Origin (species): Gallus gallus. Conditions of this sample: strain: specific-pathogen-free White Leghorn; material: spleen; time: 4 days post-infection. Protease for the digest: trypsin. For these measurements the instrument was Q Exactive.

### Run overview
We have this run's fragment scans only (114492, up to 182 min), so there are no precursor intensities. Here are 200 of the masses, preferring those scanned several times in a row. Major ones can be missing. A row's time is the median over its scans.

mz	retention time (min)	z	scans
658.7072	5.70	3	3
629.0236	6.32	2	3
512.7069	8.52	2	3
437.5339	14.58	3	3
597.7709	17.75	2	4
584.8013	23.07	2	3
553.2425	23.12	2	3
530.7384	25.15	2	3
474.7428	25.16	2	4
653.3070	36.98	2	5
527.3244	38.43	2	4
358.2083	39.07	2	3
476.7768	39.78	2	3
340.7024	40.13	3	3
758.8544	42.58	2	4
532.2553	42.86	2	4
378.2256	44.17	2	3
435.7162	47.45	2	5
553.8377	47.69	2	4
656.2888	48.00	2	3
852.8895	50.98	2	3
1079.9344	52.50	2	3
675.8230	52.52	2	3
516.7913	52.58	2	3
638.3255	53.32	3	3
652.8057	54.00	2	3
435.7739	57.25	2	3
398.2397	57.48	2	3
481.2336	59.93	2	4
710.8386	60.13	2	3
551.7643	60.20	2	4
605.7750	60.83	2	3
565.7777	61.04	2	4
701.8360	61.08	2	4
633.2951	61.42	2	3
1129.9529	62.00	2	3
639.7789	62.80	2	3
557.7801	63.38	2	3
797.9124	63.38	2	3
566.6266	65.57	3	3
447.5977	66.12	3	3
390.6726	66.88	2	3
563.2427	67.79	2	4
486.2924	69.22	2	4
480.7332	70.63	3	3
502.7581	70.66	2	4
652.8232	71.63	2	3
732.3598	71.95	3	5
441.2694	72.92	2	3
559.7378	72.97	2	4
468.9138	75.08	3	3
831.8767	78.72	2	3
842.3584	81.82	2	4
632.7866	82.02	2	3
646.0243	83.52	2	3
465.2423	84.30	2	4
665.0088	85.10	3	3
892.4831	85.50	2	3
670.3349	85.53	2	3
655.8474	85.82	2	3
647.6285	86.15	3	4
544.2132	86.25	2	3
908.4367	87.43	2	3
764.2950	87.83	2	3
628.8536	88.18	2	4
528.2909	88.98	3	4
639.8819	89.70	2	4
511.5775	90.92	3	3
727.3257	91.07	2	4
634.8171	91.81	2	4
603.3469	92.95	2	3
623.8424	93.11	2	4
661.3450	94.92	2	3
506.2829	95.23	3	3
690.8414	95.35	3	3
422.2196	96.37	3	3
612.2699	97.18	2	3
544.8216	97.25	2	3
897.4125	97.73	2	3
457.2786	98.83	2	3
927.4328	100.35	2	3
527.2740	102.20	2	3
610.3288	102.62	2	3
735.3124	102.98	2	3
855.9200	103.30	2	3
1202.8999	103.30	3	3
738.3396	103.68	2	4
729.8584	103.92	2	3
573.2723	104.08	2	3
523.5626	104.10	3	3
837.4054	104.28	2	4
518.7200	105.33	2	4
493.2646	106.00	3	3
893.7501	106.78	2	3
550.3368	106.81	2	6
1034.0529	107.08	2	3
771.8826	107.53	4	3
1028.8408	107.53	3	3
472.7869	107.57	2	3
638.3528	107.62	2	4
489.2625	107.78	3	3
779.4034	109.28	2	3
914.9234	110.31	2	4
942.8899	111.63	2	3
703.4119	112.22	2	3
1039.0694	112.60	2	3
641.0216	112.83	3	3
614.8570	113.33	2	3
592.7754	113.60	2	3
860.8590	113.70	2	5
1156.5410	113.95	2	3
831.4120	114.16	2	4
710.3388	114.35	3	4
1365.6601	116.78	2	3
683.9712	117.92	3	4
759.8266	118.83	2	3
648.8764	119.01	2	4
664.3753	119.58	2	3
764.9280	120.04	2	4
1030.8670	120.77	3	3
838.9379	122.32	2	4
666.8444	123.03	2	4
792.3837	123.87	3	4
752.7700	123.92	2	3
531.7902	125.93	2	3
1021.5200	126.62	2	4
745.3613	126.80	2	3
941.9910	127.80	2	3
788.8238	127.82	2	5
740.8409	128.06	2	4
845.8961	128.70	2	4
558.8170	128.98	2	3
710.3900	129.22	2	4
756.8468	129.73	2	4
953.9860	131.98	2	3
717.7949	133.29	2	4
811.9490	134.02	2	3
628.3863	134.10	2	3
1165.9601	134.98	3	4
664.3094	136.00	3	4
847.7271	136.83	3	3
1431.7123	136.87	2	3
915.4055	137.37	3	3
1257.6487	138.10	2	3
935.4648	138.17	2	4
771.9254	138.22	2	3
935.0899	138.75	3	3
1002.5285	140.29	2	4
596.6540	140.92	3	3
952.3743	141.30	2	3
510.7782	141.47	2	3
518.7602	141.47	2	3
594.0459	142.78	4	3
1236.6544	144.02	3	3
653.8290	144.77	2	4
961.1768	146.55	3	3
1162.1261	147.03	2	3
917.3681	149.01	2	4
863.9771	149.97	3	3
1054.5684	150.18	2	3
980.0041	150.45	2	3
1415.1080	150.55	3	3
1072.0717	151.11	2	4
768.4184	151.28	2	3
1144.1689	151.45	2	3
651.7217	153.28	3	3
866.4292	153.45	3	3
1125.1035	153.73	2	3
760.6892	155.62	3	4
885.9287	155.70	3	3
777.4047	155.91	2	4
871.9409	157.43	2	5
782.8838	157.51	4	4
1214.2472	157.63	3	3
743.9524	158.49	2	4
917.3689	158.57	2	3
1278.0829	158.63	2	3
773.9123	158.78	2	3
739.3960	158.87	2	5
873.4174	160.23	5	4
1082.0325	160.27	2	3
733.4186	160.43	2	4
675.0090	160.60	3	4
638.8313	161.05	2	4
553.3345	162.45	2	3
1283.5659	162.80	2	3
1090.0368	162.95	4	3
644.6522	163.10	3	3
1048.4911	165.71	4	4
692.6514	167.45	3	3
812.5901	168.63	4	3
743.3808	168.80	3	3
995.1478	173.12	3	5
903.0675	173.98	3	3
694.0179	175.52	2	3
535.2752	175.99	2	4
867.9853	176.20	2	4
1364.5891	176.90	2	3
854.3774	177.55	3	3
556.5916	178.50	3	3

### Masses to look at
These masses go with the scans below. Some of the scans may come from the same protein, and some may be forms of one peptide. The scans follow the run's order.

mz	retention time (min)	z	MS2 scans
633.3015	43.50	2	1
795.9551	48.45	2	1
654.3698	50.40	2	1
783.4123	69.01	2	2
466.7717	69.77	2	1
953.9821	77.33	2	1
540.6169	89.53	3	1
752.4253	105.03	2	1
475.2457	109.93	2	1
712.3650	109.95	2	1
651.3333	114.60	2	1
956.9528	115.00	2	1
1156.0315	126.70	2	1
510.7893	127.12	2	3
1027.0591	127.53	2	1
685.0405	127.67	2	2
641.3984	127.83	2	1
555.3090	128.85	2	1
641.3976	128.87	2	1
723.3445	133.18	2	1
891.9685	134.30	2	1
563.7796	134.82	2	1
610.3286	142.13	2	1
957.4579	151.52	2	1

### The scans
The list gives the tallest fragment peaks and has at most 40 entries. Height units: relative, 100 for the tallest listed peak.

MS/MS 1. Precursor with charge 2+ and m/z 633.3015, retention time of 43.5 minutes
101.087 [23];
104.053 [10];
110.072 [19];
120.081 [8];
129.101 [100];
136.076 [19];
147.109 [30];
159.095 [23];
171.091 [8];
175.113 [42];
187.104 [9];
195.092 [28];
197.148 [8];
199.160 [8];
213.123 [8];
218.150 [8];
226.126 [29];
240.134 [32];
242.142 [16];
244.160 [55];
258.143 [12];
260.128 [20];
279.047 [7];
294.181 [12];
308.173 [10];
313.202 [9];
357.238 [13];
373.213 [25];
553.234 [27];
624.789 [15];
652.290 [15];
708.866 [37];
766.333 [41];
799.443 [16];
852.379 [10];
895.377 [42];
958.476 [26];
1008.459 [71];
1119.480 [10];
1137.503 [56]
Marked peaks: b2-H2O at 240.134, b2 at 258.143, precursor-NH3++ at 624.789, y5 at 652.290, y6 at 766.333, y7 at 895.377, y8 at 1008.459, y9 at 1137.503
Ranked matches: {"KELENVTQC[+45.9877]R": "99%"}
Source protein: FH2 domain-containing protein (LOC419333, A0A8V0YTC8)

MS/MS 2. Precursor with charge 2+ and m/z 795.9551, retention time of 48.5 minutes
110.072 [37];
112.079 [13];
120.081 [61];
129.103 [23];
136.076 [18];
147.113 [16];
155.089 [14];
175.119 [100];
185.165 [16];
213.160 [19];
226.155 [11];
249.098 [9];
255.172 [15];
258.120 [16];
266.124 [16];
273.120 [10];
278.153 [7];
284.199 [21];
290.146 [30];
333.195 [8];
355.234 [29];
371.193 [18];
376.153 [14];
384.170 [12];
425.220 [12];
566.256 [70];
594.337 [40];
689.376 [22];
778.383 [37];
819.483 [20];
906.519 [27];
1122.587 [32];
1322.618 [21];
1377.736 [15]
Marked peaks: y1 at 175.119, a2 at 185.165, b2 at 213.160, int. PK at 226.155, b3 at 284.199, b4 at 355.234, y5 at 594.337, y13++ at 689.376, y7 at 819.483, y8 at 906.519, y10 at 1122.587, y13 at 1377.736
Ranked matches: {"IVAAITDSPKPPPQR via the M+1 peak": "99%"}
Source protein: 6-phosphogluconolactonase (PGLS, A0A8V0XIK3)

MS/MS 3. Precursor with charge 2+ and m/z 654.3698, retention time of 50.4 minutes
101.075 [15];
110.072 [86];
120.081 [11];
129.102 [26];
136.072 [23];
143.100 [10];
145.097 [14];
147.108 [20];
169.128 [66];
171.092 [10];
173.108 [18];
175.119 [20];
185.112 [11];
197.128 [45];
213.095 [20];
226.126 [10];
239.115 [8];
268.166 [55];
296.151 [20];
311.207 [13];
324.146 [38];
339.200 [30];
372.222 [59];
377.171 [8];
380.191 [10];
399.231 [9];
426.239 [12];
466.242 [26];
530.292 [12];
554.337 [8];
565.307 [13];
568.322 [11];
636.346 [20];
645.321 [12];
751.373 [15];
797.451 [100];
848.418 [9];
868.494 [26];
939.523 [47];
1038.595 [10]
Marked peaks: y1-H2O at 129.102, a2 at 145.097, int. APV at 268.166, int. APVA at 339.200, y4 at 372.222, y9++ at 399.231, y5-NH3 at 426.239, y6 at 530.292, y13++ at 568.322, y9 at 797.451, y10 at 868.494, y11 at 939.523, y12 at 1038.595
Ranked matches: {"TAPVAAPAVSAPGAK": "99%"}
Source protein: Histone H1 (P09987)

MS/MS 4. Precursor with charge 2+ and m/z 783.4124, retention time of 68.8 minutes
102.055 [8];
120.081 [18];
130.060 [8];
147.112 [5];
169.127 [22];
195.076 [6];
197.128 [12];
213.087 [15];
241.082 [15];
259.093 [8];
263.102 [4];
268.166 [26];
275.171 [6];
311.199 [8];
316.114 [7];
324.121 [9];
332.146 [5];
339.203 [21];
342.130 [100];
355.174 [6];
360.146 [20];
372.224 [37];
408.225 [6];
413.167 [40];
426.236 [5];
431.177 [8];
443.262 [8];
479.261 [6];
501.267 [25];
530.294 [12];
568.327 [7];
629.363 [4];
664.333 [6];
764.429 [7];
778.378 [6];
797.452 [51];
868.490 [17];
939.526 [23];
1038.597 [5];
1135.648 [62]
Compared with scan 3, this peptide measures about 258.09 Da heavier. Recurring here: scan 3's y4, y6, y9, y10, y11, y12 and y13++.
Marked peaks: a1 at 102.055, y1 at 147.112, int. PV at 197.128, b2-H2O at 241.082, b2 at 259.093, int. APV at 268.166, y3 at 275.171, a3 at 332.146, int. APVA at 339.203, b3-H2O at 342.130, y4 at 372.224, b4-H2O at 413.167, y5-NH3 at 426.236, b4 at 431.177, y5 at 443.262, y6 at 530.294, y13++ at 568.327, y7 at 629.363, y9 at 797.452, y10 at 868.490, y11 at 939.526, y12 at 1038.597, y13 at 1135.648
Ranked matches: {"[+42.0106]-SETAPVAAPAVSAPGAK": "99%"}
Source protein: Histone H1 (P09987)

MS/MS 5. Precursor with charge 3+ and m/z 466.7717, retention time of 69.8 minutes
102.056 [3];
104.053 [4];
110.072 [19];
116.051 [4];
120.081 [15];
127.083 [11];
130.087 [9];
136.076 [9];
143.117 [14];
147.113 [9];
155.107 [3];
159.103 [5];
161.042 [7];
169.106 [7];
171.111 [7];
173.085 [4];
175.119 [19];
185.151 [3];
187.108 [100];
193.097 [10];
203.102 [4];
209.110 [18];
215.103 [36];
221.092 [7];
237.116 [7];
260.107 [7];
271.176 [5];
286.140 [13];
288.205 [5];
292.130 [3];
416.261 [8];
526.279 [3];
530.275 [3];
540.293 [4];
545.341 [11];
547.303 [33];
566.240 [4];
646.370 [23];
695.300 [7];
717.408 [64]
Marked peaks: none made
Ranked matches: no peptide assigned
Some peaks fit a peptide that may have been co-isolated: DVAVMQLR (2+), giving y1 at 175.119, b2 at 215.103, b3 at 286.140, y2 at 288.205, y3 at 416.261, y4 at 547.303, y5 at 646.370, y6 at 717.408

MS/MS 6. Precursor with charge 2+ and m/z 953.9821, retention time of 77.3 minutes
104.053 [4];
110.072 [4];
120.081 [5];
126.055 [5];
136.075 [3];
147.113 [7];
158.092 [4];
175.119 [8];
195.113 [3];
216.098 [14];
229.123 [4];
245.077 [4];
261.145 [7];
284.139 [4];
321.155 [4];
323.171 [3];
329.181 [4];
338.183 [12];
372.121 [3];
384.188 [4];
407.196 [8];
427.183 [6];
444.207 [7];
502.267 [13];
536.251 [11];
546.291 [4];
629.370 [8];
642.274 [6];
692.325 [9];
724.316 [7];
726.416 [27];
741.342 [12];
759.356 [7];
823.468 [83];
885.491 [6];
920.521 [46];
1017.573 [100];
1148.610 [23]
Marked peaks: imm M at 104.053, y1 at 147.113, int. PP at 195.113, b2 at 216.098, int. DE at 245.077, int. PPQ at 323.171, b3 at 329.181, int. PQTG at 384.188, b4-NH3 at 427.183, b4 at 444.207, y6 at 629.370, b6-H2O at 642.274, y7 at 726.416, b7-H2O at 741.342, b7 at 759.356, y8 at 823.468, y9 at 920.521, y10 at 1017.573, y11 at 1148.610
Ranked matches: {"TNLDESVMPPPPPQTGVK": "99%"}
Source protein: RAD21 cohesin complex component (RAD21, A0A1D5PM87)

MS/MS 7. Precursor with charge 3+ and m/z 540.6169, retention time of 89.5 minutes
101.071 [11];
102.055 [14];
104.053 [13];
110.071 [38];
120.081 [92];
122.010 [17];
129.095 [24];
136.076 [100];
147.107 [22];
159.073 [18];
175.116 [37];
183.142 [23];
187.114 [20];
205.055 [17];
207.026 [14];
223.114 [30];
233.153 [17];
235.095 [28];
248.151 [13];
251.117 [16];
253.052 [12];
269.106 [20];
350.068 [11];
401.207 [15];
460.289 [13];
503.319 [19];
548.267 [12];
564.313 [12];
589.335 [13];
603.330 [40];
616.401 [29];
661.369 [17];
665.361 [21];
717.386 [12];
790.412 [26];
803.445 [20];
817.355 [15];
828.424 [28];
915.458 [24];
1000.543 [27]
Marked peaks: imm E at 102.055, imm M at 104.053, imm H at 110.071, imm F at 120.081, y1 at 175.116, b2 at 269.106, y3 at 401.207, y5 at 661.369, y6 at 790.412, y8 at 1000.543
Ranked matches: {"MHLTHPLELFPER": "99%"}
Source protein: EKC/KEOPS complex subunit TPRKB (TPRKB, E1BXT5)
Likely co-fragmented peptide: YSYTFELR (2+), giving y4 at 564.313, y5 at 665.361, y6 at 828.424, y7 at 915.458

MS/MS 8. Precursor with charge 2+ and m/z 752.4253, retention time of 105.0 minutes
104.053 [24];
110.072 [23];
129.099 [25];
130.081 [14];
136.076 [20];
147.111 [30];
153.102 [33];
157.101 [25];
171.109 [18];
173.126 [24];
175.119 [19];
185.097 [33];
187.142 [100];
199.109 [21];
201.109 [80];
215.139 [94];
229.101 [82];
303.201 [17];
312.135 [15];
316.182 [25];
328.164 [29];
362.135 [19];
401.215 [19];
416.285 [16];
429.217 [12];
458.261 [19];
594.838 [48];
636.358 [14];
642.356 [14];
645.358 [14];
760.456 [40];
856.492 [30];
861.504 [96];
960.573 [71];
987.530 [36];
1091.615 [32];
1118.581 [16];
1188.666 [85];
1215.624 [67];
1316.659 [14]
Marked peaks: imm M at 104.053, y1 at 147.111, a2 at 187.142, int. TP at 199.109, b2 at 215.139, int. PM at 229.101, y3 at 303.201, b3 at 316.182, y4 at 416.285, int. TPMV at 429.217, y12++ at 594.838, y13-H2O++ at 636.358, y13++ at 645.358, y8 at 760.456, y9 at 861.504, y10 at 960.573, y11 at 1091.615, y12 at 1188.666
Ranked matches: {"TLTPMVTGTSVLGVK": "99%"}
Source protein: Proteasome subunit beta (PSMB4, A0A8V1ABH8)

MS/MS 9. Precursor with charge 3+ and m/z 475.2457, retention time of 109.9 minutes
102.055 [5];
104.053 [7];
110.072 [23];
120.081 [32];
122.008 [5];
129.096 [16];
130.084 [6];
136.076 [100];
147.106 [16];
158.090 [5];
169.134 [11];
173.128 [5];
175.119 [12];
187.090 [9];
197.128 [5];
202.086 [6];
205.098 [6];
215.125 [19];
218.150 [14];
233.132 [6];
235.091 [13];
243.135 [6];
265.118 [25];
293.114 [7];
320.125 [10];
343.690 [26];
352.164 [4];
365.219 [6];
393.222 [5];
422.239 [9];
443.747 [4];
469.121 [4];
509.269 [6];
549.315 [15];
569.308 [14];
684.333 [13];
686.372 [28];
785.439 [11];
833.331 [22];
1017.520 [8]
Marked peaks: imm E at 102.055, imm M at 104.053, imm H at 110.072, imm F at 120.081, imm Y at 136.076, y1-NH3 at 158.090, y1 at 175.119, int. EL at 243.135, a2 at 265.118, b2 at 293.114, y5++ at 343.690, y6++ at 393.222, y7++ at 443.747, y8++ at 509.269, y4 at 549.315, y5 at 686.372, y6 at 785.439, y8 at 1017.520
Ranked matches: {"YELMTVHNLFR via the M+1 peak": "99%"}
Source protein: Serpin family D member 1 (SERPIND1, A0A8V0ZRE8)

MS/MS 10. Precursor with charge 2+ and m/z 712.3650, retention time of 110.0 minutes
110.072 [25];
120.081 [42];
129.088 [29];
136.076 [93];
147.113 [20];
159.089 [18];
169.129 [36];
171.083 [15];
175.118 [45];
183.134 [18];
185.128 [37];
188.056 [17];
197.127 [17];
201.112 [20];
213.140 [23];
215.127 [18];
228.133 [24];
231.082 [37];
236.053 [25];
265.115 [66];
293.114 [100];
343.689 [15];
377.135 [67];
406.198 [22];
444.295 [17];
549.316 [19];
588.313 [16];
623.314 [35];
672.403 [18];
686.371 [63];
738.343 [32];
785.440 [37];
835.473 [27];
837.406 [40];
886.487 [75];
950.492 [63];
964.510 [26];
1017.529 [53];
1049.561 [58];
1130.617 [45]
Marked peaks: imm H at 110.072, imm F at 120.081, imm Y at 136.076, y1 at 175.118, int. NL at 228.133, a2 at 265.115, b2 at 293.114, y5++ at 343.689, b3 at 406.198, y4 at 549.316, y5 at 686.371, y6 at 785.440, y7 at 886.487, y8 at 1017.529, y9 at 1130.617
Ranked matches: {"YELMTVHNLFR via the M+1 peak": "99%"}
Source protein: Serpin family D member 1 (SERPIND1, A0A8V0ZRE8)

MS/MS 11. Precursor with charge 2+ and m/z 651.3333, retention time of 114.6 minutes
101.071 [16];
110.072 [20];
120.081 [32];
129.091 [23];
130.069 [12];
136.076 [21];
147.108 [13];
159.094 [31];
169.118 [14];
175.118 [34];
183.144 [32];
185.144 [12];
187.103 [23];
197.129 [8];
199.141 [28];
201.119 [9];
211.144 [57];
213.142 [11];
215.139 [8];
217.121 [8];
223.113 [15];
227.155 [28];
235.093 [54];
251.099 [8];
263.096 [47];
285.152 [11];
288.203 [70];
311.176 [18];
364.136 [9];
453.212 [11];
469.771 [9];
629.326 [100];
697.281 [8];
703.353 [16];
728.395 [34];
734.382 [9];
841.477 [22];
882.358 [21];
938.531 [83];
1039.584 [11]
Marked peaks: y1 at 175.118, int. VP at 197.129, int. PL at 211.144, int. LT at 215.139, a2 at 235.093, y2 at 288.203, b3 at 364.136, y8++ at 469.771, y5 at 629.326, y6 at 728.395, y7 at 841.477, y8 at 938.531, y9 at 1039.584
Ranked matches: {"C[+45.9877]LTPLVPEDLR": "99%"}
Source protein: RAD21 cohesin complex component (RAD21, A0A1D5PM87)

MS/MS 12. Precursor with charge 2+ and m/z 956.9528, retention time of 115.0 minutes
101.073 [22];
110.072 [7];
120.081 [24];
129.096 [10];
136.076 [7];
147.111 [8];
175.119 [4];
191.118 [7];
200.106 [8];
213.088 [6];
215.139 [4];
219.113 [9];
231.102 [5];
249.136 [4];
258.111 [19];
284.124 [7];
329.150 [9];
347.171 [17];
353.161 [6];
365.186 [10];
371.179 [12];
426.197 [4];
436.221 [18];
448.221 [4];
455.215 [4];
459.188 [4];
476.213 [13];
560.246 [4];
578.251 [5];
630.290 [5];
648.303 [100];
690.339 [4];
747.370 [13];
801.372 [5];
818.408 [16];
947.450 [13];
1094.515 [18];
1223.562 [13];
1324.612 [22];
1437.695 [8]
Marked peaks: imm F at 120.081, y1 at 147.111, a2 at 191.118, int. PD at 213.088, int. LT at 215.139, b2 at 219.113, int. PDA at 284.124, b3 at 347.171, y3 at 365.186, y4 at 436.221, a4 at 448.221, b4-NH3 at 459.188, b4 at 476.213, y6-H2O at 630.290, y6 at 648.303, b6 at 690.339, y7 at 747.370, b7-H2O at 801.372, y8 at 818.408, y9 at 947.450, y10 at 1094.515, y11 at 1223.562, y12 at 1324.612, y13 at 1437.695
Ranked matches: {"FAQELTEFEAVPDASMK": "99%"}
Source protein: FH2 domain-containing protein (LOC419333, A0A8V0YTC8)

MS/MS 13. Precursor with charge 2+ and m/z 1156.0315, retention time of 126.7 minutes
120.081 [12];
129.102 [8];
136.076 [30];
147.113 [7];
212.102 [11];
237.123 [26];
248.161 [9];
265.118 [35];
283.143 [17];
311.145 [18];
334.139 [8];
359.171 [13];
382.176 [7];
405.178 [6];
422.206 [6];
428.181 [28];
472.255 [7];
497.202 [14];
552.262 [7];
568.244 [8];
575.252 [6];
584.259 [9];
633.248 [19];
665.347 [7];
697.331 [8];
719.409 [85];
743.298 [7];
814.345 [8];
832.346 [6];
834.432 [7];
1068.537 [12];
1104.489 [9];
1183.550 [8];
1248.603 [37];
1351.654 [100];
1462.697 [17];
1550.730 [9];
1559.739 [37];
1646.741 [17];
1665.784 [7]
Marked peaks: imm F at 120.081, y1-H2O at 129.102, imm Y at 136.076, y1 at 147.113, int. PN at 212.102, a2 at 237.123, y2 at 248.161, b2 at 265.118, int. FAD at 334.139, int. PNF at 359.171, int. YFA at 382.176, int. FADA at 405.178, b3 at 428.181, int. PNFI at 472.255, int. YFAD at 497.202, b4 at 575.252, int. PADFSD at 633.248, y6 at 719.409, b6-H2O at 743.298, b7-H2O at 814.345, b7 at 832.346, y7 at 834.432, y9 at 1068.537, y10 at 1183.550, y12 at 1351.654, y13-NH3 at 1462.697, y14 at 1550.730, y15 at 1665.784
Ranked matches: {"TYYFADAQPADFSDPNFITK": "99%"}
Source protein: Serpin family D member 1 (SERPIND1, A0A8V0ZRE8)

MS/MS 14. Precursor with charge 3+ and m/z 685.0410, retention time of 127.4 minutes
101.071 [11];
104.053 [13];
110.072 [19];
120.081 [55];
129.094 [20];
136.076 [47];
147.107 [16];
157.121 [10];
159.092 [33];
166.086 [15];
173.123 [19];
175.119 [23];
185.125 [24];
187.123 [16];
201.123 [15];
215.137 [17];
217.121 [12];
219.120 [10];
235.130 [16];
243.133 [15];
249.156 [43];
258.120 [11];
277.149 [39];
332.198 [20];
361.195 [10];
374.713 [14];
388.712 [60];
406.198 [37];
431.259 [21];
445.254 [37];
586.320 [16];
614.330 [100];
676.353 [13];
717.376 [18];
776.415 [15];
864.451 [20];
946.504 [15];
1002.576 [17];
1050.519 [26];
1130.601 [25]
Marked peaks: imm Q at 101.071, imm H at 110.072, b2-NH3++ at 120.081, imm W at 159.092, y2-NH3 at 201.123, b7++ at 388.712, b8++ at 445.254, b10-NH3++ at 586.320, y7 at 717.376, b7 at 776.415, y8 at 864.451, b9 at 1002.576, y9 at 1050.519
Ranked matches: {"VRPHTGQLLWFLDEAAAK via the M+1 peak": "90%"}
Source protein: 6-phosphogluconolactonase (PGLS, A0A8V0XIK3)

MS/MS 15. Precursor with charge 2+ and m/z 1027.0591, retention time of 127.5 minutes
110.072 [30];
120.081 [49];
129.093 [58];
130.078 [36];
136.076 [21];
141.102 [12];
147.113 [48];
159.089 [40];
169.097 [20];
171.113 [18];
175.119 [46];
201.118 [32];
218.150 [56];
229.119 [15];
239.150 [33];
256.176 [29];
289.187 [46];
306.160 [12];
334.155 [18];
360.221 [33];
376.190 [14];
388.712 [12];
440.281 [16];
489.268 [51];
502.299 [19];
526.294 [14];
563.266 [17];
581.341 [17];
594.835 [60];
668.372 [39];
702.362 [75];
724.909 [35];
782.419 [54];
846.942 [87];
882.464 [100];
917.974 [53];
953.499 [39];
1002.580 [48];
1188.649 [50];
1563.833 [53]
Marked peaks: imm H at 110.072, imm F at 120.081, y1 at 147.113, imm W at 159.089, y2 at 218.150, int. LD at 229.119, b2-NH3 at 239.150, b2 at 256.176, y3 at 289.187, int. WF-CO at 306.160, int. WF at 334.155, y4 at 360.221, y5 at 489.268, b10++ at 594.835, b11++ at 668.372, b12++ at 724.909, b13++ at 782.419, b14++ at 846.942, b15++ at 882.464, b16++ at 917.974, b17++ at 953.499, b9 at 1002.580, b10 at 1188.649, b13 at 1563.833
Ranked matches: {"VRPHTGQLLWFLDEAAAK via the M+1 peak": "99%"}
Source protein: 6-phosphogluconolactonase (PGLS, A0A8V0XIK3)

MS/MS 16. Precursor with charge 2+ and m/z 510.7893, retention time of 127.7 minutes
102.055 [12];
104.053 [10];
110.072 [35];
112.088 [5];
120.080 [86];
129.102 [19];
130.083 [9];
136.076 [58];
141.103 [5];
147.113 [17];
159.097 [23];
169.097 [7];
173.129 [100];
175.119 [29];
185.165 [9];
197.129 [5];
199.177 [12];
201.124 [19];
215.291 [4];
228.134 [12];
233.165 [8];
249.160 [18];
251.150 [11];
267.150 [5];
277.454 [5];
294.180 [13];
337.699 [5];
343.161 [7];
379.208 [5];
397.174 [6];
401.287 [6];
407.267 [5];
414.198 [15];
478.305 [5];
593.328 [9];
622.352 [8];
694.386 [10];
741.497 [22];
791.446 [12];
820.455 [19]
Marked peaks: imm F at 120.080, y1-H2O at 129.102, y1 at 147.113, a2 at 173.129, b2 at 201.124, int. IN at 228.134, y2 at 294.180, int. NLD at 343.161, y3 at 407.267, int. NLDA at 414.198, y4 at 478.305, y5 at 593.328, y7 at 820.455
Ranked matches: {"SINLDALFK": "99%"}
Source protein: Transmembrane BAX inhibitor motif containing 6 (TMBIM6, A0A8V0ZYS5)

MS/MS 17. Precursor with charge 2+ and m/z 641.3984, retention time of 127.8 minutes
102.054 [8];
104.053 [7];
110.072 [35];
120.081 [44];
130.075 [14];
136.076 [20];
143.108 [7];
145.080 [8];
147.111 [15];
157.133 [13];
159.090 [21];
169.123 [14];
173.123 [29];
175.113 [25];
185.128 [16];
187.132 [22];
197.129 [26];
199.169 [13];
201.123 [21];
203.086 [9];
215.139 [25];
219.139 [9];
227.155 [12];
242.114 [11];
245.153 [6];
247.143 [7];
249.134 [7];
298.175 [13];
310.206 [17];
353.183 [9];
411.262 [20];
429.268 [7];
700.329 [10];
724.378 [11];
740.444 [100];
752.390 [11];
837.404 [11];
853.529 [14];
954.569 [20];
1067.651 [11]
Marked peaks: b2-H2O at 197.129, b2 at 215.139, b4-H2O at 411.262, b4 at 429.268, y7 at 740.444, y8 at 853.529, y9 at 954.569, y10 at 1067.651
Ranked matches: {"ITLTLPVLNAAR": "90%"}
Source protein: 6-phosphogluconolactonase (PGLS, A0A8V0XIK3)

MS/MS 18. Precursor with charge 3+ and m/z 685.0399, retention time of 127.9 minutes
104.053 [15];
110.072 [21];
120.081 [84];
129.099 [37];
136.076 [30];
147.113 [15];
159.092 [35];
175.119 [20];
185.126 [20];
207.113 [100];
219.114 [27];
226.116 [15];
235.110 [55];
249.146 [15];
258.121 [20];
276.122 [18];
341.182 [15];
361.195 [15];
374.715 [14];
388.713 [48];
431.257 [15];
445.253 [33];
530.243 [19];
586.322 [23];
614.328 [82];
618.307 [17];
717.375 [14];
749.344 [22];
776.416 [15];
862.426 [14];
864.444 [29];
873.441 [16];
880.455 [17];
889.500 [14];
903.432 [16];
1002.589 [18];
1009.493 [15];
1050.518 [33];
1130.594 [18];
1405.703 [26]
Marked peaks: imm H at 110.072, b2-NH3++ at 120.081, y1 at 147.113, imm W at 159.092, b7++ at 388.713, b8++ at 445.253, b10-NH3++ at 586.322, y7 at 717.375, b7 at 776.416, y8 at 864.444, b8 at 889.500, b9 at 1002.589, y9 at 1050.518
Ranked matches: {"VRPHTGQLLWFLDEAAAK via the M+1 peak": "90%"}
Source protein: 6-phosphogluconolactonase (PGLS, A0A8V0XIK3)

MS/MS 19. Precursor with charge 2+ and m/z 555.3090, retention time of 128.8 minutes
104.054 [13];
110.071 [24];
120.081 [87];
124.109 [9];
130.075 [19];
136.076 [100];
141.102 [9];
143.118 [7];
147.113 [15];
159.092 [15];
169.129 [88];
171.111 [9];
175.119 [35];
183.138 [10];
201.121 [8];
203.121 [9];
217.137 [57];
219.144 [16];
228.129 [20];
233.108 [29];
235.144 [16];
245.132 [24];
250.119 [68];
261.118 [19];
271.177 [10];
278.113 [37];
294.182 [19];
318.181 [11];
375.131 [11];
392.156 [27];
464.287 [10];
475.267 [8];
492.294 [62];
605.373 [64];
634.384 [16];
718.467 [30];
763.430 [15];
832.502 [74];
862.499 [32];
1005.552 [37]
Marked peaks: imm F at 120.081, imm Y at 136.076, int. IG-CO at 143.118, int. IG at 171.111, y1 at 175.119, a2 at 250.119, y2-NH3 at 271.177, b2 at 278.113, int. IGF at 318.181, b3-NH3 at 375.131, b3 at 392.156, y4-NH3 at 475.267, y4 at 492.294, y5 at 605.373, y6 at 718.467, y7 at 832.502
Ranked matches: {"NYNLIGFLR": "99%"}
Source protein: Serpin family D member 1 (SERPIND1, A0A8V0ZRE8)

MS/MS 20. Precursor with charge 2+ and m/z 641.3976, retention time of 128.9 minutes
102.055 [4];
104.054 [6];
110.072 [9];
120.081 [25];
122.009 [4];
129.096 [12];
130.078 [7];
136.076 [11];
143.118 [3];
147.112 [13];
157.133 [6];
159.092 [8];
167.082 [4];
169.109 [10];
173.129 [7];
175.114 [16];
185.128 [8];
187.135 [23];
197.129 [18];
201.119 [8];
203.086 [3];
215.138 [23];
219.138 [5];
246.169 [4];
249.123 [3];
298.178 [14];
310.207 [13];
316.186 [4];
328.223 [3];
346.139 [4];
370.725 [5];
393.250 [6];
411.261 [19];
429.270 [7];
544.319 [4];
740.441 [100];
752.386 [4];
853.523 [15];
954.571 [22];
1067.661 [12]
Same precursor as scan 17. Recurring here: scan 17's b2, b4, y7, y8, y9 and y10.
Marked peaks: b2-H2O at 197.129, b2 at 215.138, int. TLT-H2O at 298.178, int. TLT at 316.186, b3 at 328.223, y7++ at 370.725, b4-H2O at 411.261, b4 at 429.270, y5 at 544.319, y7 at 740.441, y8 at 853.523, y9 at 954.571, y10 at 1067.661
Ranked matches: {"ITLTLPVLNAAR": "90%"}
Source protein: 6-phosphogluconolactonase (PGLS, A0A8V0XIK3)

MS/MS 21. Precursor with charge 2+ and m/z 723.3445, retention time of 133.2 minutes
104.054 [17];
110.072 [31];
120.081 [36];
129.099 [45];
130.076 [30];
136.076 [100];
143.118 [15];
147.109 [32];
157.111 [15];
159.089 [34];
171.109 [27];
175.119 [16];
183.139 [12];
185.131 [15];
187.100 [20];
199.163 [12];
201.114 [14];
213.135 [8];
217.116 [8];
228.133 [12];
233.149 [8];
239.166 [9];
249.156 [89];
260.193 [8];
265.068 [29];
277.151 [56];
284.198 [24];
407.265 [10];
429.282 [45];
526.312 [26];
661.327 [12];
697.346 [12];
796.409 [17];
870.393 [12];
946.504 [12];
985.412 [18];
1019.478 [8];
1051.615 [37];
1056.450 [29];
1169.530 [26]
Marked peaks: imm F at 120.081, imm Y at 136.076, a2 at 249.156, y2 at 260.193, b2 at 277.151, y3 at 407.265, y7 at 870.393, y8 at 985.412, y9 at 1056.450, y10 at 1169.530
Ranked matches: {"YLLADC[+45.9877]NEAFIK": "99%"}
Source protein: RAD21 cohesin complex component (RAD21, A0A1D5PM87)

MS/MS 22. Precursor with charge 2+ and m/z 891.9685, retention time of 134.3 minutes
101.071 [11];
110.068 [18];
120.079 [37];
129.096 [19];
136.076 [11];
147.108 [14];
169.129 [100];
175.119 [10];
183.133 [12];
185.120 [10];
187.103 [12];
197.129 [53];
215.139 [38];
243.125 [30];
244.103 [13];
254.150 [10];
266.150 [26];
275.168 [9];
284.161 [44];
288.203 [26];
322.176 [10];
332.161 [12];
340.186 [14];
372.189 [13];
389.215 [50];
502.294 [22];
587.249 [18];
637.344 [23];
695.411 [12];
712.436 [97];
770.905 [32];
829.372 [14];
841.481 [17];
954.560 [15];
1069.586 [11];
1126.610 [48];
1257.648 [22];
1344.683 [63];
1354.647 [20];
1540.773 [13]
Marked peaks: imm Q at 101.071, int. PV at 197.129, a2 at 215.139, int. PVS-H2O at 266.150, y2 at 275.168, int. PVS at 284.161, b3-H2O at 322.176, b3 at 340.186, y3-NH3 at 372.189, y3 at 389.215, y4 at 502.294, int. PVSMGD at 587.249, y6-NH3 at 695.411, y6 at 712.436, y14++ at 770.905, b8 at 829.372, y7 at 841.481, y8 at 954.560, y9 at 1069.586, y10 at 1126.610, y11 at 1257.648, y12 at 1344.683
Ranked matches: {"ELPVSMGDLEPLINQK": "99%"}
Source protein: FH2 domain-containing protein (LOC419333, A0A8V0YTC8)

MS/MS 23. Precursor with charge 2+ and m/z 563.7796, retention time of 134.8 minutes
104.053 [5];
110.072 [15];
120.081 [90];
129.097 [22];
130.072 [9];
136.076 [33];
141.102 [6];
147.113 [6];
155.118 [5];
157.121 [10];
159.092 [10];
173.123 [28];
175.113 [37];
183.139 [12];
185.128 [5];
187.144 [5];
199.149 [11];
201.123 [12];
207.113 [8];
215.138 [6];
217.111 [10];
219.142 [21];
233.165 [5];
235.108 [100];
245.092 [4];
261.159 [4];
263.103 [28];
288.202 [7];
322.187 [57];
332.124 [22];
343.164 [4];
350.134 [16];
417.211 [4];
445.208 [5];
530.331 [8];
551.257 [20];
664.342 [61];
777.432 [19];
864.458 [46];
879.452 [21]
Marked peaks: imm F at 120.081, int. SI at 201.123, a2 at 235.108, b2-H2O at 245.092, b2 at 263.103, y2 at 322.187, b3-H2O at 332.124, int. LND at 343.164, b3 at 350.134, b4-H2O at 445.208, y4 at 551.257, y5 at 664.342, y6 at 777.432, y7 at 864.458
Ranked matches: {"DFSILNDFR": "99%"}
Source protein: Serpin family D member 1 (SERPIND1, A0A8V0ZRE8)

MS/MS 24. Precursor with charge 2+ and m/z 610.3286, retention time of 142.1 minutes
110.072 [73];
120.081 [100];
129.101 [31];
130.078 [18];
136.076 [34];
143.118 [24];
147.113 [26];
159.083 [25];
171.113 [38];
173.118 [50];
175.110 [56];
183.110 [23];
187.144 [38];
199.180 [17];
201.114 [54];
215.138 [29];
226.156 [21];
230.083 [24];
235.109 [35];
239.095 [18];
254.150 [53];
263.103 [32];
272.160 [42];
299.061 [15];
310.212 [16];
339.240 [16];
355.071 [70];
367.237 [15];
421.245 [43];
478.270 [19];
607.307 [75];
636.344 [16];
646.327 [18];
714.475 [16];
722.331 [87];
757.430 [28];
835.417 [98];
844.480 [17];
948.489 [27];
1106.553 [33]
Marked peaks: a2 at 143.118, b2 at 171.113, b3-H2O at 254.150, b3 at 272.160, b4-H2O at 367.237, y5 at 607.307, y6 at 722.331, y7 at 835.417, y8 at 948.489, y10 at 1106.553
Ranked matches: {"IGTLLDGIIC[+45.9877]R": "99%"}
Source protein: EKC/KEOPS complex subunit TPRKB (TPRKB, E1BXT5)

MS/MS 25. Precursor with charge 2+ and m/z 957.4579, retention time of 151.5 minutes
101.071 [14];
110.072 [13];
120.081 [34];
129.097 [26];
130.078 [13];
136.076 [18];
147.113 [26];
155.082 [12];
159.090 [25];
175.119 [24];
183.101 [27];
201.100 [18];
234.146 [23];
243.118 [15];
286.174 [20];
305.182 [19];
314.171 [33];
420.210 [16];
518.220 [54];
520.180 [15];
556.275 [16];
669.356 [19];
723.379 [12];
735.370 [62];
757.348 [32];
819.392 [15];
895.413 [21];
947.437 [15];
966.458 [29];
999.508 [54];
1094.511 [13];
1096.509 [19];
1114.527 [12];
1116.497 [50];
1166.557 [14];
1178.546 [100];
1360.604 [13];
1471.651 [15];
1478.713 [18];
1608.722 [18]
Marked peaks: imm Q at 101.071, imm F at 120.081, y1 at 147.113, b2-H2O at 201.100, b7 at 819.392, y9 at 947.437, b8 at 966.458, y10 at 1094.511, b10 at 1166.557
Ranked matches: {"FAQELTEFEAVPDASMK via the M+1 peak": "15%", "ELEQRMQQLQGHMER via the M+1 peak": "15%"}
More than one peptide fits the precursor and some of the fragments.
Source protein: FH2 domain-containing protein (LOC419333, A0A8V0YTC8), if the peptide is right

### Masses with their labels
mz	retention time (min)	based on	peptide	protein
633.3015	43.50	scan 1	KELENVTQC[+45.9877]R	FH2 domain-containing protein (A0A8V0YTC8)
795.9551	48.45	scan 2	IVAAITDSPKPPPQR via the M+1 peak	PGLS
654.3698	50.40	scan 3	TAPVAAPAVSAPGAK	Histone H1 (P09987)
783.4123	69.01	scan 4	[+42.0106]-SETAPVAAPAVSAPGAK	Histone H1 (P09987)
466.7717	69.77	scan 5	unlabelled	-
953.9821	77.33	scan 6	TNLDESVMPPPPPQTGVK	RAD21
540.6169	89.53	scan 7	MHLTHPLELFPER	TPRKB
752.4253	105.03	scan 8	TLTPMVTGTSVLGVK	PSMB4
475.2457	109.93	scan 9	YELMTVHNLFR via the M+1 peak	SERPIND1
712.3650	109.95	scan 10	YELMTVHNLFR via the M+1 peak	SERPIND1
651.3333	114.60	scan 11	C[+45.9877]LTPLVPEDLR	RAD21
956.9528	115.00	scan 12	FAQELTEFEAVPDASMK	FH2 domain-containing protein (A0A8V0YTC8)
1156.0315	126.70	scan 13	TYYFADAQPADFSDPNFITK	SERPIND1
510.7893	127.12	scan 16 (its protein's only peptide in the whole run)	SINLDALFK	TMBIM6 (rests on one peptide)
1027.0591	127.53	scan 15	VRPHTGQLLWFLDEAAAK via the M+1 peak	PGLS
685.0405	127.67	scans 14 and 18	VRPHTGQLLWFLDEAAAK via the M+1 peak	PGLS
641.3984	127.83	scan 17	ITLTLPVLNAAR	PGLS
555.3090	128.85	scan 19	NYNLIGFLR	SERPIND1
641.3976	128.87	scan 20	ITLTLPVLNAAR	PGLS
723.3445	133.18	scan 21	YLLADC[+45.9877]NEAFIK	RAD21
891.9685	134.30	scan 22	ELPVSMGDLEPLINQK	FH2 domain-containing protein (A0A8V0YTC8)
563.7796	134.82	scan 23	DFSILNDFR	SERPIND1
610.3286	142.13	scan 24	IGTLLDGIIC[+45.9877]R	TPRKB
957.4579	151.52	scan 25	FAQELTEFEAVPDASMK via the M+1 peak (only a guess)	FH2 domain-containing protein (A0A8V0YTC8), if the peptide is right

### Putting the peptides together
- Scans 1, 12 and 22: 3 peptides of FH2 domain-containing protein (LOC419333, A0A8V0YTC8). These scans cover residues 567-582, 659-675 and 686-695 of its 779 residues. Scan 25 may belong here too.
- Scans 2, 14, 15, 17, 18 and 20: 3 peptides of 6-phosphogluconolactonase (PGLS, A0A8V0XIK3). These scans cover residues 178-204 and 236-253 of its 265 residues.
- Scans 3 and 4: 2 peptides of Histone H1 (P09987). These scans cover residues 2-18 of its 218 residues.
- Scans 6, 11 and 21: 3 peptides of RAD21 cohesin complex component (RAD21, A0A1D5PM87). These scans cover residues 73-84, 391-401 and 462-479 of its 633 residues.
- Scans 7 and 24: 2 peptides of EKC/KEOPS complex subunit TPRKB (TPRKB, E1BXT5). These scans cover residues 1-13 and 158-168 of its 174 residues.
- Scans 9, 10, 13, 19 and 23: 4 peptides of Serpin family D member 1 (SERPIND1, A0A8V0ZRE8). These scans cover residues 189-199, 225-233, 238-257 and 398-406 of its 495 residues.